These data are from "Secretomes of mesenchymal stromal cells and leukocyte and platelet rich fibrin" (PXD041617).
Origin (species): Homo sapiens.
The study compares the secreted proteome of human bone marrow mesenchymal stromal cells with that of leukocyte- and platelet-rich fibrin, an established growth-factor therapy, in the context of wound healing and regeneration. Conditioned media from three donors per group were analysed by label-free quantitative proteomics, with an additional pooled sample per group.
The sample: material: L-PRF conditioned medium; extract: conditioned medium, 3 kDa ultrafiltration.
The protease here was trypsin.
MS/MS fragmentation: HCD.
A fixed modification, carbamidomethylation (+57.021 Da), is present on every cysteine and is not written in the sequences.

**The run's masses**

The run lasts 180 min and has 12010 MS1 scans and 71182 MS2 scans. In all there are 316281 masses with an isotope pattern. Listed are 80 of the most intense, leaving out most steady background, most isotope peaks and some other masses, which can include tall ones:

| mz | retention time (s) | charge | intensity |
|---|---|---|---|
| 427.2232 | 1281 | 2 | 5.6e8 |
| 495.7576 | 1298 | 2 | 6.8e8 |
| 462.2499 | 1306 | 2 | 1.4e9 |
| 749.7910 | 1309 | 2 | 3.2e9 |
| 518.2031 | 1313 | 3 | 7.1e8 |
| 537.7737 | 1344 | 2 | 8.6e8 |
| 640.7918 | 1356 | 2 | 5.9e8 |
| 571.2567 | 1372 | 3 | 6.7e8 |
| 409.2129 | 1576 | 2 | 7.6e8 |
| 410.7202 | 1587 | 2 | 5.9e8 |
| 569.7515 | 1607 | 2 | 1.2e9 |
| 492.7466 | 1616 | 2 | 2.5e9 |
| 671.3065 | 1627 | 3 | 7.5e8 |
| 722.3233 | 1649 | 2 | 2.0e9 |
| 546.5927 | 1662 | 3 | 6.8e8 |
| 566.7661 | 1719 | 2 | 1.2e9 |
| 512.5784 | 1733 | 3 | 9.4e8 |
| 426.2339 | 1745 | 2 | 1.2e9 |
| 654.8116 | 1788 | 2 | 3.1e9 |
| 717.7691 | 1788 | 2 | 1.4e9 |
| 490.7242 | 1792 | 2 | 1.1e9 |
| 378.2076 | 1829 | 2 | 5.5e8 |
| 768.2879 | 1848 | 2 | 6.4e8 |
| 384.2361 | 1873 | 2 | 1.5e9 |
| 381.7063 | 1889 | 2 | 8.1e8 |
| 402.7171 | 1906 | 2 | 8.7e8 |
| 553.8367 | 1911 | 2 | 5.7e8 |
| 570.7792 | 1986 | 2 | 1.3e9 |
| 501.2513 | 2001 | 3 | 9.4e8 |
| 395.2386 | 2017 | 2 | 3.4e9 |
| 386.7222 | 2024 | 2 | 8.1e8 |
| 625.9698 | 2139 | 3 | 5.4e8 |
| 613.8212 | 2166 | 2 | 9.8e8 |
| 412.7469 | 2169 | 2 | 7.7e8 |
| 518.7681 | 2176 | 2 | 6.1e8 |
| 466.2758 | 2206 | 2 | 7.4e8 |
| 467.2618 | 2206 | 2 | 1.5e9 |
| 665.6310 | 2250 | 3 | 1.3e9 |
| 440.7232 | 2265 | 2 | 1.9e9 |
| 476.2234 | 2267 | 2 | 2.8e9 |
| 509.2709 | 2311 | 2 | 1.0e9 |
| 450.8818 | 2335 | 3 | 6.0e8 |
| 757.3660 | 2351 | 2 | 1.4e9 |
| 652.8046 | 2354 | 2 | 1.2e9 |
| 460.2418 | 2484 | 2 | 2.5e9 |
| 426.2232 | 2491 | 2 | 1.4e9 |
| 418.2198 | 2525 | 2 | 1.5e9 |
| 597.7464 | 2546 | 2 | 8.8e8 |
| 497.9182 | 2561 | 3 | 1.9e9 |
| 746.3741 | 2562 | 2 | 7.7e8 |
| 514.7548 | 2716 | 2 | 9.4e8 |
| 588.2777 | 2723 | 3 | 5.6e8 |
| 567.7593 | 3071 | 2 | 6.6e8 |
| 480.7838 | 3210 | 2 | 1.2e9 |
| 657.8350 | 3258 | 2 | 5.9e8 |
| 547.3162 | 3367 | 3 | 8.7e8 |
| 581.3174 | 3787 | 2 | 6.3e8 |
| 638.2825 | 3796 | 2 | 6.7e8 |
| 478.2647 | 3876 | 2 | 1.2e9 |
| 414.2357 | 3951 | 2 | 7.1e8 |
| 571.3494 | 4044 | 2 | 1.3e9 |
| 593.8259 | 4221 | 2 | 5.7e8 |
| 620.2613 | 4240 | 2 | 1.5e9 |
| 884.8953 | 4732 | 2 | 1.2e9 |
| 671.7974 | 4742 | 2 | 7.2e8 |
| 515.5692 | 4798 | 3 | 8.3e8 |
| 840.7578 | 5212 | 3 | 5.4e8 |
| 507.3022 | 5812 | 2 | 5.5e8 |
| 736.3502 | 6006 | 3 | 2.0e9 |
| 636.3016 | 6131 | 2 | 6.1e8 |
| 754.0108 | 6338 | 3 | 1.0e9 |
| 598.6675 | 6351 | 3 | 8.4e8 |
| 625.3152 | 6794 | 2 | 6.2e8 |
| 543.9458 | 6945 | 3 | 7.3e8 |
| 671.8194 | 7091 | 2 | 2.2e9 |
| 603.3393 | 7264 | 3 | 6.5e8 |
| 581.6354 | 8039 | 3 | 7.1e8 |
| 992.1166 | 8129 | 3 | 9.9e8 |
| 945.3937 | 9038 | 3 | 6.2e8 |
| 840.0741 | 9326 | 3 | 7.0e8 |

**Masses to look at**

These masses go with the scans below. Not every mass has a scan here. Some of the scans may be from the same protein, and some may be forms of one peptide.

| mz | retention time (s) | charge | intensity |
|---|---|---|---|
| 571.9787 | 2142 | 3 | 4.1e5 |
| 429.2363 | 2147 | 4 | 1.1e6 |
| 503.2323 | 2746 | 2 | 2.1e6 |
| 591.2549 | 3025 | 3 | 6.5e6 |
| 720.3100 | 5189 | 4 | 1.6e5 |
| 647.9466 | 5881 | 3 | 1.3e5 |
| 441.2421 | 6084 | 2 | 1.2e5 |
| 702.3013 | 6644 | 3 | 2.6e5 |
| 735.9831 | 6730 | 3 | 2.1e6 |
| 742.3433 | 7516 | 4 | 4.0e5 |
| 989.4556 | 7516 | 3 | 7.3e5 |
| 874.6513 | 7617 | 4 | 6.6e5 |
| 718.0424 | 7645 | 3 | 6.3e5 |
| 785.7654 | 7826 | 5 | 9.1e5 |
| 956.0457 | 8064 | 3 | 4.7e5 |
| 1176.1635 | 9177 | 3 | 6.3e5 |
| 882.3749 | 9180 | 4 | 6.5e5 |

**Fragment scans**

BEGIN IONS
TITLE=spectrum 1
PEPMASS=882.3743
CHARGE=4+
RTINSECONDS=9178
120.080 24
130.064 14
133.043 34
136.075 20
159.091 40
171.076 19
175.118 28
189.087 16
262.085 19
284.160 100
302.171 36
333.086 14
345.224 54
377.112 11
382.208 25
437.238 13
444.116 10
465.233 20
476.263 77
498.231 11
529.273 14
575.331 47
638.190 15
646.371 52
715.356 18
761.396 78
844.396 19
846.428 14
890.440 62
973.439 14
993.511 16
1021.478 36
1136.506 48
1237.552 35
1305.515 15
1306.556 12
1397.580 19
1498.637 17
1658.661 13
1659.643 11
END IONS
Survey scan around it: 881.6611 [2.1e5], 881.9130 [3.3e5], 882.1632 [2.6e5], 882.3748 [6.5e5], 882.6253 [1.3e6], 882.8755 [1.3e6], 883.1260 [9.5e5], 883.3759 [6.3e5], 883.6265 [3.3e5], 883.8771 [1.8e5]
Interpreted peaks: 175.12 y1 +R; 345.22 y3 +GL; 476.26 y4 +M; 575.33 y5 +V; 646.37 y6 +A; 761.40 y7 +D; 890.44 y8 +E; 1021.48 y9 +M; 1136.51 y10 +D; 1237.55 y11 +T; 1397.58 y12 +C; 1498.64 y13 +T; 1658.66 y14 +C; 189.09 b2 +ST; 302.17 b3 +I; 465.23 b4 +Y; 846.43 b8; 993.51 b9 +F; 171.08 b2-H2O; 284.16 b3-H2O; 437.24 a4; 262.09 int. CT; 333.09 int. GCD; 377.11 int. CTD; 382.21 int. PVGQ; 529.27 int. PVGQF; 715.36 int. PVGQFW; 120.08 immonium F; 133.04 immonium C(cam); 136.08 immonium Y; 159.09 immonium W
Candidate: STIYPVGQFWEEGCDVCTCTDMEDAVMGLR - 99%

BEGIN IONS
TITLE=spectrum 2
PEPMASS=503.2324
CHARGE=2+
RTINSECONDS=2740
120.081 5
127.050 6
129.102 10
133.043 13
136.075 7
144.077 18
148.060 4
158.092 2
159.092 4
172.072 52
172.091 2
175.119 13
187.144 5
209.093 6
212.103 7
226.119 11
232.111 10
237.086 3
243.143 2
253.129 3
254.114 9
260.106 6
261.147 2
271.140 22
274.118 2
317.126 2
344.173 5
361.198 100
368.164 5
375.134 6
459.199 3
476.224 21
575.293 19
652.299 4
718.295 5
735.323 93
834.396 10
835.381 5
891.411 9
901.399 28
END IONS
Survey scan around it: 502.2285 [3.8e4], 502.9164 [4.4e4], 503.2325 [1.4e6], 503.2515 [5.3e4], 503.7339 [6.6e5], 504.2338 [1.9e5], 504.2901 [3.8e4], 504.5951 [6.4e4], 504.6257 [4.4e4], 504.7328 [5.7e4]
Interpreted peaks: 175.12 y1 +R; 361.20 y2 +W; 476.22 y3 +D; 575.29 y4 +V; 735.32 y5 +C; 368.16 y5++; 834.40 y6 +V; 891.41 y7 +G; 172.07 b2 +NG; 271.14 b3 +V; 158.09 y1-NH3; 344.17 y2-NH3; 459.20 y3-NH3; 718.30 y5-NH3; 253.13 b3-H2O; 254.11 b3-NH3; 144.08 a2; 243.14 a3; 232.11 int. VC-CO; 260.11 int. VC; 317.13 int. GVC; 375.13 int. CVD; 133.04 immonium C(cam); 159.09 immonium W
Candidate: NGVCVDWR - 99%

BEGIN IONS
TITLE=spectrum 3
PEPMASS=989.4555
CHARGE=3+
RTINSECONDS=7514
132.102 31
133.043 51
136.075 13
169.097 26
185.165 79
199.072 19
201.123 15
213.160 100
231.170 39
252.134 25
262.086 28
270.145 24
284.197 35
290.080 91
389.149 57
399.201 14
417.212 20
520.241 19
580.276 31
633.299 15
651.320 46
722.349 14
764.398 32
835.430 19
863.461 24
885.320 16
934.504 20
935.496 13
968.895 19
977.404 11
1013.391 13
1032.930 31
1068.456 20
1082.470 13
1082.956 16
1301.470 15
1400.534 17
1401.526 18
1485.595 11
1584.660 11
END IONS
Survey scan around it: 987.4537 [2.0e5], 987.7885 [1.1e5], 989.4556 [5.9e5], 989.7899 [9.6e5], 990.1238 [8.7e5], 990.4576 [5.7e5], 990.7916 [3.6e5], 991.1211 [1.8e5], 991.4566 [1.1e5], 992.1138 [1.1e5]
Interpreted peaks: 132.10 y1 +I; 231.17 y2 +V; 520.24 y4 +CE; 213.16 b2 +VL; 284.20 b3 +A; 863.46 b8; 934.50 b9 +A; 1485.60 y12-H2O; 185.17 a2; 252.13 int. PAT-H2O; 270.15 int. PAT; 389.15 int. VCE; 417.21 int. PATF; 580.28 int. PATFY; 133.04 immonium C(cam); 136.08 immonium Y
Candidate: VLAPATFYAICQQDSCHQEQVCEVI - 90%

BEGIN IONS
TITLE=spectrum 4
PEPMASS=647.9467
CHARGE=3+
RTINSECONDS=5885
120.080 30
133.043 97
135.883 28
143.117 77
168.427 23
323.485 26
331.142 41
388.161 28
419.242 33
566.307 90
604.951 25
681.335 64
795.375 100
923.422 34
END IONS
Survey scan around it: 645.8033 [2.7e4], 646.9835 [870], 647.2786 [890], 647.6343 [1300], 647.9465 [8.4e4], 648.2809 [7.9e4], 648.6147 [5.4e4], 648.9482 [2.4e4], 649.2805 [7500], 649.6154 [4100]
Interpreted peaks: 419.24 y3 +MLR; 566.31 y4 +F; 681.34 y5 +D; 795.38 y6 +N; 923.42 y8 +GA; 331.14 b3 +GLC; 388.16 b4 +G; 143.12 a2; 120.08 immonium F; 133.04 immonium C(cam)
Candidate: GLCGICDENGANDFMLR - 90%

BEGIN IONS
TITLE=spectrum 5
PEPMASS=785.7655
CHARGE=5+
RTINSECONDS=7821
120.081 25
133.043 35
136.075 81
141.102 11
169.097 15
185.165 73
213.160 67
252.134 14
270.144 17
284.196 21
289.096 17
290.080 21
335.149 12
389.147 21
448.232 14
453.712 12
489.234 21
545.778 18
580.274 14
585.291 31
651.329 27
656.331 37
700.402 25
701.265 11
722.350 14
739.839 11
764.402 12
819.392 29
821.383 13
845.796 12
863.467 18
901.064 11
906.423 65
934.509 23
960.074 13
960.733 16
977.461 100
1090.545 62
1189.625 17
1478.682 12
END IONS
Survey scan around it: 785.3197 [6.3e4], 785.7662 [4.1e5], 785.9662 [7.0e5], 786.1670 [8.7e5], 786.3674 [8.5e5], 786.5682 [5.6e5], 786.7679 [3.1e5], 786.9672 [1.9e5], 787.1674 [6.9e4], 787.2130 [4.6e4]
Compared with scan 3, the neutral mass is about 958.45 Da heavier. Shared peaks include scan 3's b2, b3, b8 and b9. Shifted by that mass: scan 3's y1 to 1090.55 (y9 here), y2 to 1189.63 (y10 here), y4 to 1478.68 (y12 here).
Interpreted peaks: 335.15 y2 +CR; 448.23 y3 +L; 585.29 y4 +H; 656.33 y5 +A; 819.39 y6 +Y; 906.42 y7 +S; 453.71 y7++; 977.46 y8 +A; 489.23 y8++; 1090.55 y9 +I; 545.78 y9++; 1189.63 y10 +V; 1478.68 y12 +CE; 739.84 y12++; 960.07 y23+++; 213.16 b2 +VL; 284.20 b3 +A; 700.40 b7; 863.47 b8 +Y; 934.51 b9 +A; 185.17 a2; 141.10 int. AP-CO; 169.10 int. AP; 252.13 int. PAT-H2O; 270.14 int. PAT; 289.10 int. CQ; 290.08 int. CE; 389.15 int. VCE; 580.27 int. PATFY; 120.08 immonium F; 133.04 immonium C(cam); 136.08 immonium Y
Candidate: VLAPATFYAICQQDSCHQEQVCEVIASYAHLCR - 99%

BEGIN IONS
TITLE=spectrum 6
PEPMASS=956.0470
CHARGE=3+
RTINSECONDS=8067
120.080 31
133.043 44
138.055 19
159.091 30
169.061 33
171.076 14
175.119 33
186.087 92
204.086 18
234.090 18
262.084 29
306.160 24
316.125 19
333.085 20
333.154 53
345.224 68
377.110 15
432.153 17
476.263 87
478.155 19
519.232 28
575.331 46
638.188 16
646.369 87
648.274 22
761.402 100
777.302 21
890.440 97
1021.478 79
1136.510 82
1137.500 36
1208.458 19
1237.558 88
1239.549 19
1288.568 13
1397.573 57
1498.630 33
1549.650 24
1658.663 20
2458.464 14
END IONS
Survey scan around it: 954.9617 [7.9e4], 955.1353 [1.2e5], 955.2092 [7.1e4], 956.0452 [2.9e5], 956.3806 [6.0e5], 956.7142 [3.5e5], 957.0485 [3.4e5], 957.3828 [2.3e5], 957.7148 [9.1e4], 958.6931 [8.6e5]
Against scan 1, the neutral mass is about 660.35 Da lighter. The peaks in common include that scan's y7, y8, y9, y10, y11, y12, y13 and y14. Shifted by that mass: scan 1's b9 to 333.15 (b3 here).
Interpreted peaks: 175.12 y1 +R; 345.22 y3 +GL; 476.26 y4 +M; 575.33 y5 +V; 646.37 y6 +A; 761.40 y7 +D; 890.44 y8 +E; 1021.48 y9 +M; 1136.51 y10 +D; 1237.56 y11 +T; 1397.57 y12 +C; 1498.63 y13 +T; 1658.66 y14 +C; 186.09 b2 +GQ; 333.15 b3 +F; 519.23 b4 +W; 648.27 b5 +E; 1208.46 b10; 169.06 b2-NH3; 316.13 b3-NH3; 234.09 int. CT-CO; 262.08 int. CT; 333.09 int. GCD; 377.11 int. CTD; 432.15 int. GCDV; 120.08 immonium F; 133.04 immonium C(cam); 159.09 immonium W
Candidate: GQFWEEGCDVCTCTDMEDAVMGLR - 99%

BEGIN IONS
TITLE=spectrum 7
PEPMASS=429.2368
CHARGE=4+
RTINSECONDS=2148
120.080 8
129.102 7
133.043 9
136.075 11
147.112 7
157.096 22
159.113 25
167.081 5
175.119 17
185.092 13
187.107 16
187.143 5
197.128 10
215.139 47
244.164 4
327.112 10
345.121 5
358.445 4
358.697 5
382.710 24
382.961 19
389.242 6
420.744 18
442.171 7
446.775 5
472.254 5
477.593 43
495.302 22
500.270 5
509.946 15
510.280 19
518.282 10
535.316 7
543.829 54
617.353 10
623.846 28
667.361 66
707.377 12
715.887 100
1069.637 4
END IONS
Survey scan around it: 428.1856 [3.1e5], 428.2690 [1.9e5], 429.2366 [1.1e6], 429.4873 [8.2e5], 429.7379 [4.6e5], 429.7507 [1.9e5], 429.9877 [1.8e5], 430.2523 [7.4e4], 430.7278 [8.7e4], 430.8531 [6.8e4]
Interpreted peaks: 175.12 y1 +R; 446.78 y7++; 495.30 y8++ +P; 543.83 y9++ +P; 623.85 y10++ +C; 667.36 y11++ +S; 715.89 y12++ +P; 477.59 y12+++; 358.45 y12++++; 509.95 y13+++ +P; 382.71 y13++++; 187.11 b2 +VS; 535.32 y9-NH3++; 707.38 y12-NH3++; 159.11 a2; 157.10 int. SP-CO; 167.08 int. SP-H2O; 185.09 int. SP; 187.14 int. TL-CO; 197.13 int. TL-H2O; 215.14 int. TL; 327.11 int. PSC-H2O; 345.12 int. PSC; 442.17 int. PPSC; 133.04 immonium C(cam); 358.70 y12++++ iso1; 382.96 y13++++ iso1; 510.28 y13+++ iso1
Candidate: VSPPSCPPHRLPTLR - 99%

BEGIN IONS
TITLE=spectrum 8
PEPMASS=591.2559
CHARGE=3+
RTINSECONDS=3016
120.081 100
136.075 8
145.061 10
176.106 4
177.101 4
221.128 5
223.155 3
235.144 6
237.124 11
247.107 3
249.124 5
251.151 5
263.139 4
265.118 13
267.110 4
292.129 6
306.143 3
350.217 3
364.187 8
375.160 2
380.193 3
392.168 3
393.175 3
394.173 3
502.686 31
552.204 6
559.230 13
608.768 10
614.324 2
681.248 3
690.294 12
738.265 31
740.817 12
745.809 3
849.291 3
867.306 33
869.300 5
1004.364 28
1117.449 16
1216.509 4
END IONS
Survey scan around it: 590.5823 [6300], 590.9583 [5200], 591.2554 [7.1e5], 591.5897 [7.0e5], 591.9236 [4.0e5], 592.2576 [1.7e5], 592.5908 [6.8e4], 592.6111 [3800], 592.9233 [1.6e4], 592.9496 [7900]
Interpreted peaks: 392.17 y3 +CGR; 552.20 y4 +C; 681.25 y5 +E; 738.27 y6 +G; 867.31 y7 +E; 1004.36 y8 +H; 502.69 y8++; 1117.45 y9 +L; 559.23 y9++; 1216.51 y10 +V; 608.77 y10++; 690.29 y11++ +Y; 740.82 y12++ +T; 145.06 b2 +SG; 292.13 b3 +F; 393.18 b4 +T; 849.29 y7-H2O; 221.13 int. FT-CO; 223.16 int. LH-CO; 235.14 int. YV-CO; 237.12 int. TY-CO; 247.11 int. TY-H2O; 249.12 int. FT; 251.15 int. LH; 263.14 int. YV; 265.12 int. TY; 267.11 int. HE; 306.14 int. GFT; 350.22 int. VLH; 364.19 int. TYV; 380.19 int. LHE; 120.08 immonium F; 136.08 immonium Y
Candidate: SGFTYVLHEGECCGR - 99%

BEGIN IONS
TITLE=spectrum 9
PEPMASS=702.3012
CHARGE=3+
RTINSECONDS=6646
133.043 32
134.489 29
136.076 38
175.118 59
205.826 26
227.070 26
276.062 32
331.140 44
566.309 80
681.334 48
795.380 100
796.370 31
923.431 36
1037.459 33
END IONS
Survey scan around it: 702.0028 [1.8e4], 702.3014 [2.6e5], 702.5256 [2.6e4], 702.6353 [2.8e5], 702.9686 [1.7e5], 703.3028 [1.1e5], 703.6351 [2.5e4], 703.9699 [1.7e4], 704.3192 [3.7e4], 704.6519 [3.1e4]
Compared with scan 4, this peptide measures about 163.06 Da heavier. The peaks in common include scan 4's y4, y5, y6 and y8.
Interpreted peaks: 175.12 y1 +R; 566.31 y4 +FML; 681.33 y5 +D; 795.38 y6 +N; 923.43 y8 +GA; 276.06 int. CD; 331.14 int. GLC; 133.04 immonium C(cam); 136.08 immonium Y
Candidate: YGLCGICDENGANDFMLR - 90%

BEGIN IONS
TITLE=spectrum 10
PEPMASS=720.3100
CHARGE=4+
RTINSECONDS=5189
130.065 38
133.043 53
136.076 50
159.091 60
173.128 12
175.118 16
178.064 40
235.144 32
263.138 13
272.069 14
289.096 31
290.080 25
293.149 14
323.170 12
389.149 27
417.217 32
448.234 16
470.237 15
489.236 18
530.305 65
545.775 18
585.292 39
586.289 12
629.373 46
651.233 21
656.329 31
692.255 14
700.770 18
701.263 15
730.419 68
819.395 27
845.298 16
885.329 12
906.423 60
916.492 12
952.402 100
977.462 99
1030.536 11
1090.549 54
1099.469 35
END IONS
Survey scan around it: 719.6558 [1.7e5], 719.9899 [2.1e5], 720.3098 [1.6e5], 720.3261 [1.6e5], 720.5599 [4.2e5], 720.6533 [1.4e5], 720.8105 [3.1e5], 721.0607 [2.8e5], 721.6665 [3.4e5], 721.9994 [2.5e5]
Against scan 5, the neutral mass is about 1046.58 Da lighter. The peaks in common include that scan's y4, y5, y6, y7, y8, y8++, y9 and y9++.
Interpreted peaks: 175.12 y1 +R; 448.23 y3 +LC; 585.29 y4 +H; 293.15 y4++; 656.33 y5 +A; 819.40 y6 +Y; 906.42 y7 +S; 977.46 y8 +A; 489.24 y8++; 1090.55 y9 +I; 545.78 y9++; 289.10 b2 +CQ; 651.23 b10++; 700.77 b11++ +V; 845.30 b13++ +CE; 272.07 b2-NH3; 692.26 b11-NH3++; 133.04 a1; 290.08 int. CE; 389.15 int. VCE; 136.08 immonium Y
Candidate: CQQDSCHQEQVCEVIASYAHLCR - 99%

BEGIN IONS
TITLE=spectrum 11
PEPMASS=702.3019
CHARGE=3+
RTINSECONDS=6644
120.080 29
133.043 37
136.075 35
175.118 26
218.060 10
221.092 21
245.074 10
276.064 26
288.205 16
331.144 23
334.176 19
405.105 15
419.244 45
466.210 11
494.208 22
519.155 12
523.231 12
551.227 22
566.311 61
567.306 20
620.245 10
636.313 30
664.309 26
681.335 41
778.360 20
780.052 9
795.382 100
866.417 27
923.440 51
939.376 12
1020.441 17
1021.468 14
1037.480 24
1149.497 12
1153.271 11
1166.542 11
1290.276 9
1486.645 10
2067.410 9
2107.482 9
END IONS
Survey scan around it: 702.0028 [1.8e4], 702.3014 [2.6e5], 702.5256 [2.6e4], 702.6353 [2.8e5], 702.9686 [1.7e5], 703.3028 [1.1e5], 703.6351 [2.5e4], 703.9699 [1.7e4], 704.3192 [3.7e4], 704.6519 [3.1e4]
Same precursor as scan 9 and at about the same time. The peaks in common include scan 9's y1, y4, y5, y6 and y8.
Interpreted peaks: 175.12 y1 +R; 288.21 y2 +L; 419.24 y3 +M; 566.31 y4 +F; 681.34 y5 +D; 795.38 y6 +N; 866.42 y7 +A; 923.44 y8 +G; 1037.48 y9 +N; 1166.54 y10 +E; 221.09 b2 +YG; 334.18 b3 +L; 494.21 b4 +C; 551.23 b5 +G; 664.31 b6 +I; 939.38 b8 +CD; 778.36 y6-NH3; 1020.44 y9-NH3; 1149.50 y10-NH3; 466.21 a4; 523.23 a5; 636.31 a6; 218.06 int. CG; 276.06 int. CD; 331.14 int. GLC; 405.11 int. CDE; 120.08 immonium F; 133.04 immonium C(cam); 136.08 immonium Y
Candidate: YGLCGICDENGANDFMLR - 99%

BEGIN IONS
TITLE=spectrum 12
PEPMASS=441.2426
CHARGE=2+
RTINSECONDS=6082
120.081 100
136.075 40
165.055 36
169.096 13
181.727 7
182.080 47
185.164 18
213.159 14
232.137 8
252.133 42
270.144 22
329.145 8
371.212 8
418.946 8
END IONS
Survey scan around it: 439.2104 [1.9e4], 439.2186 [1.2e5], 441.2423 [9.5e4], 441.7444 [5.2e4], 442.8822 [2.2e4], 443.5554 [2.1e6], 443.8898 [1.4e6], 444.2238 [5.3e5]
Interpreted peaks: 182.08 y1 +Y; 329.15 y2 +F; 213.16 b2 +VL; 185.16 a2; 169.10 int. AP; 252.13 int. PAT-H2O; 270.14 int. PAT; 120.08 immonium F; 136.08 immonium Y
Candidate: VLAPATFY - 50%; else none of these - 50%

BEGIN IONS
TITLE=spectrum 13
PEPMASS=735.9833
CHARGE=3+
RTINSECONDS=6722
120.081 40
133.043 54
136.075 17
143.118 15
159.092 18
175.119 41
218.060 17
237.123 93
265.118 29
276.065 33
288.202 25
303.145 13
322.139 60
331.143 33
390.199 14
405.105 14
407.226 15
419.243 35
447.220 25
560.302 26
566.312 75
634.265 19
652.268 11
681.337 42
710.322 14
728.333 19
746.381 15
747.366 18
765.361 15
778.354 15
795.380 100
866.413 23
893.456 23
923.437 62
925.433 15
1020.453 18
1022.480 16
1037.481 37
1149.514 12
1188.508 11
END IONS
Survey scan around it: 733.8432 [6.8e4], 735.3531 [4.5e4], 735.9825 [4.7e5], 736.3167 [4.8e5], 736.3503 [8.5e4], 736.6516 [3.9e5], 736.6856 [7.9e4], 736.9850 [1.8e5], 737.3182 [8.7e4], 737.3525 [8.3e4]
Compared with scan 11, this peptide measures about 101.04 Da heavier. Shared peaks include scan 11's y2, y3, y4, y5, y6, y7, y8 and y9. Moved by the same mass: scan 11's b2 to 322.14 (b3 here), b5 to 652.27 (b6 here), b6 to 765.36 (b7 here).
Interpreted peaks: 175.12 y1 +R; 288.20 y2 +L; 419.24 y3 +M; 566.31 y4 +F; 681.34 y5 +D; 795.38 y6 +N; 866.41 y7 +A; 923.44 y8 +G; 1037.48 y9 +N; 265.12 b2 +TY; 322.14 b3 +G; 652.27 b6 +LCG; 765.36 b7 +I; 778.35 y6-NH3; 1020.45 y9-NH3; 634.27 b6-H2O; 237.12 a2; 218.06 int. CG; 276.07 int. CD; 331.14 int. GLC; 405.11 int. CDE; 120.08 immonium F; 133.04 immonium C(cam); 136.08 immonium Y
Candidate: TYGLCGICDENGANDFMLR - 99%
Probably mixed in: EGFGHLSPTGTTEFWLGNEK [z=3] - 390.20 y3; 447.22 y4; 560.30 y5; 728.33 b7; 746.38 y6

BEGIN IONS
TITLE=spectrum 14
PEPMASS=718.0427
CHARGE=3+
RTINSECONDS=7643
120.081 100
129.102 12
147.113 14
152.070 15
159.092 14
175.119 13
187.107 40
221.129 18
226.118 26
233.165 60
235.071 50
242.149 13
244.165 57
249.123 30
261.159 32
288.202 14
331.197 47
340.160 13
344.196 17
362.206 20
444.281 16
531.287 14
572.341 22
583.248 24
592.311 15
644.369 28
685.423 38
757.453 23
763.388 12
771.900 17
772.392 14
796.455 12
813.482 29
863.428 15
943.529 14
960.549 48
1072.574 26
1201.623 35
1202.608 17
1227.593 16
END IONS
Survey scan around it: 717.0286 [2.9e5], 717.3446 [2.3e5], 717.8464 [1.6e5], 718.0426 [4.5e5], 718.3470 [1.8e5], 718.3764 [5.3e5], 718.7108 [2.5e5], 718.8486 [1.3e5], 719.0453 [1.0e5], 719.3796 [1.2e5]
Interpreted peaks: 147.11 y1 +K; 244.17 y2 +P; 331.20 y3 +S; 444.28 y4 +L; 572.34 y5 +Q; 685.42 y6 +L; 813.48 y7 +Q; 960.55 y8 +F; 771.90 y13++; 261.16 b2 +IF; 362.21 b3 +T; 129.10 y1-H2O; 796.46 y7-NH3; 943.53 y8-NH3; 1072.57 y9-NH3; 763.39 y13-NH3++; 344.20 b3-H2O; 592.31 b5-H2O; 233.17 a2; 221.13 int. FT-CO; 226.12 int. PQ; 242.15 int. QL; 249.12 int. FT; 340.16 int. PQN; 583.25 int. PQNNE; 120.08 immonium F
Candidate: IFTFTPQNNEFQLQLSPK - 99%

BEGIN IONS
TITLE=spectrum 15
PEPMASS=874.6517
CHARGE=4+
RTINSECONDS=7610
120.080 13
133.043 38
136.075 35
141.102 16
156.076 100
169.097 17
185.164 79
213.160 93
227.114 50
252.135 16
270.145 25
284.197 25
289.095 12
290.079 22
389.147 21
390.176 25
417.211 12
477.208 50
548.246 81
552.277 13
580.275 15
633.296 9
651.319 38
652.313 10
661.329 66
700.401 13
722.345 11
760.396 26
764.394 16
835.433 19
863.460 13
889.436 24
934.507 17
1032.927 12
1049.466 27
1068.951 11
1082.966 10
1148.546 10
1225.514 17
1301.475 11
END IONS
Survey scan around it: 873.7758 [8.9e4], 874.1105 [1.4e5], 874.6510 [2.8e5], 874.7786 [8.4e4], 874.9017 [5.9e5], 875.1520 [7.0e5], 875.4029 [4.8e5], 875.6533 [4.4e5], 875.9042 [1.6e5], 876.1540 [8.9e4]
Compared with scan 5, this peptide measures about 429.21 Da lighter. Shared peaks include scan 5's b2, b3, b7, b8 and b9. Moved by the same mass: scan 5's y4 to 156.08 (y1 here), y5 to 227.11 (y2 here), y6 to 390.18 (y3 here), y7 to 477.21 (y4 here), y8 to 548.25 (y5 here).
Interpreted peaks: 156.08 y1 +H; 227.11 y2 +A; 390.18 y3 +Y; 477.21 y4 +S; 548.25 y5 +A; 661.33 y6 +I; 760.40 y7 +V; 889.44 y8 +E; 1049.47 y9 +C; 1148.55 y10 +V; 213.16 b2 +VL; 284.20 b3 +A; 700.40 b7; 863.46 b8 +Y; 934.51 b9 +A; 185.16 a2; 141.10 int. AP-CO; 169.10 int. AP; 252.14 int. PAT-H2O; 270.15 int. PAT; 289.10 int. CQ; 290.08 int. CE; 389.15 int. VCE; 417.21 int. PATF; 580.28 int. PATFY; 120.08 immonium F; 133.04 immonium C(cam); 136.08 immonium Y
Candidate: VLAPATFYAICQQDSCHQEQVCEVIASYAH - 99%

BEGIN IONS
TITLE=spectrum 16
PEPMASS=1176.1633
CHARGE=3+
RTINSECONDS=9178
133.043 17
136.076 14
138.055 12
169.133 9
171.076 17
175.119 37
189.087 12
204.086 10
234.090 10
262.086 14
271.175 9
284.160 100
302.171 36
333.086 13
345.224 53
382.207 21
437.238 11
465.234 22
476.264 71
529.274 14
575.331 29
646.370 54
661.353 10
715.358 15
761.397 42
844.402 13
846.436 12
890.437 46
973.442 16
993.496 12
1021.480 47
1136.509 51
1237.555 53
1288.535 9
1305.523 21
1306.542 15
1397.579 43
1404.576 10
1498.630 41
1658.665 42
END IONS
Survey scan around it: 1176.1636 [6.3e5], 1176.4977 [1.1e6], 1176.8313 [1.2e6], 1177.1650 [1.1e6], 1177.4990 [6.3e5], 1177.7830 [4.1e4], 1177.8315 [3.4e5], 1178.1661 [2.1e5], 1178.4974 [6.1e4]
Same neutral mass as scan 1, in a different charge state and at about the same time. Recurring here: that scan's y7, y8, y9, y10, y11, y12, y13 and y14.
Interpreted peaks: 175.12 y1 +R; 345.22 y3 +GL; 476.26 y4 +M; 575.33 y5 +V; 646.37 y6 +A; 761.40 y7 +D; 890.44 y8 +E; 1021.48 y9 +M; 1136.51 y10 +D; 1237.56 y11 +T; 1397.58 y12 +C; 1498.63 y13 +T; 1658.67 y14 +C; 189.09 b2 +ST; 302.17 b3 +I; 465.23 b4 +Y; 661.35 b6 +PV; 846.44 b8 +GQ; 993.50 b9 +F; 271.18 y2-NH3; 171.08 b2-H2O; 284.16 b3-H2O; 437.24 a4; 234.09 int. CT-CO; 262.09 int. CT; 333.09 int. GCD; 382.21 int. PVGQ; 529.27 int. PVGQF; 715.36 int. PVGQFW; 133.04 immonium C(cam); 136.08 immonium Y
Candidate: STIYPVGQFWEEGCDVCTCTDMEDAVMGLR - 99%

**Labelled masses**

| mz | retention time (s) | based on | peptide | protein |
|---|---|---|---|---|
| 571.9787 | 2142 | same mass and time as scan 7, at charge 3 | VSPPSCPPHRLPTLR | VWF |
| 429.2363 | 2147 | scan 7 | VSPPSCPPHRLPTLR | VWF |
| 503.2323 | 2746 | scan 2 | NGVCVDWR | VWF |
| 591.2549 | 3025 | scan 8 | SGFTYVLHEGECCGR | VWF |
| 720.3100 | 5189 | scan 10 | CQQDSCHQEQVCEVIASYAHLCR | VWF |
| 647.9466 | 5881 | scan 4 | GLCGICDENGANDFMLR | VWF |
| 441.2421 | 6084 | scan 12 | VLAPATFY (uncertain) | VWF, if the peptide is right |
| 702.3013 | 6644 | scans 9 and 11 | YGLCGICDENGANDFMLR | VWF |
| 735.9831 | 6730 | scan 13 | TYGLCGICDENGANDFMLR | VWF |
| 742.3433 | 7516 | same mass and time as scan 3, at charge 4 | VLAPATFYAICQQDSCHQEQVCEVI | VWF |
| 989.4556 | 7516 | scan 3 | VLAPATFYAICQQDSCHQEQVCEVI | VWF |
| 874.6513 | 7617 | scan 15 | VLAPATFYAICQQDSCHQEQVCEVIASYAH | VWF |
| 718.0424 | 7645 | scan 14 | IFTFTPQNNEFQLQLSPK | VWF |
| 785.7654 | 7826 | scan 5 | VLAPATFYAICQQDSCHQEQVCEVIASYAHLCR | VWF |
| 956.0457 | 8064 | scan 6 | GQFWEEGCDVCTCTDMEDAVMGLR | VWF |
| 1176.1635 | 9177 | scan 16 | STIYPVGQFWEEGCDVCTCTDMEDAVMGLR | VWF |
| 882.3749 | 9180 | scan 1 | STIYPVGQFWEEGCDVCTCTDMEDAVMGLR | VWF |

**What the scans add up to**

- Scans 1, 2, 3, 4, 5, 6, 7, 8, 9, 10, 11, 13, 14, 15 and 16: 13 peptides of von Willebrand factor (VWF, P04275). These scans cover residues 2058-2075, 2081-2099, 2153-2185, 2187-2194, 2370-2384, 2435-2464 and 2479-2493 of its 2813 residues. Scan 12 may belong here too.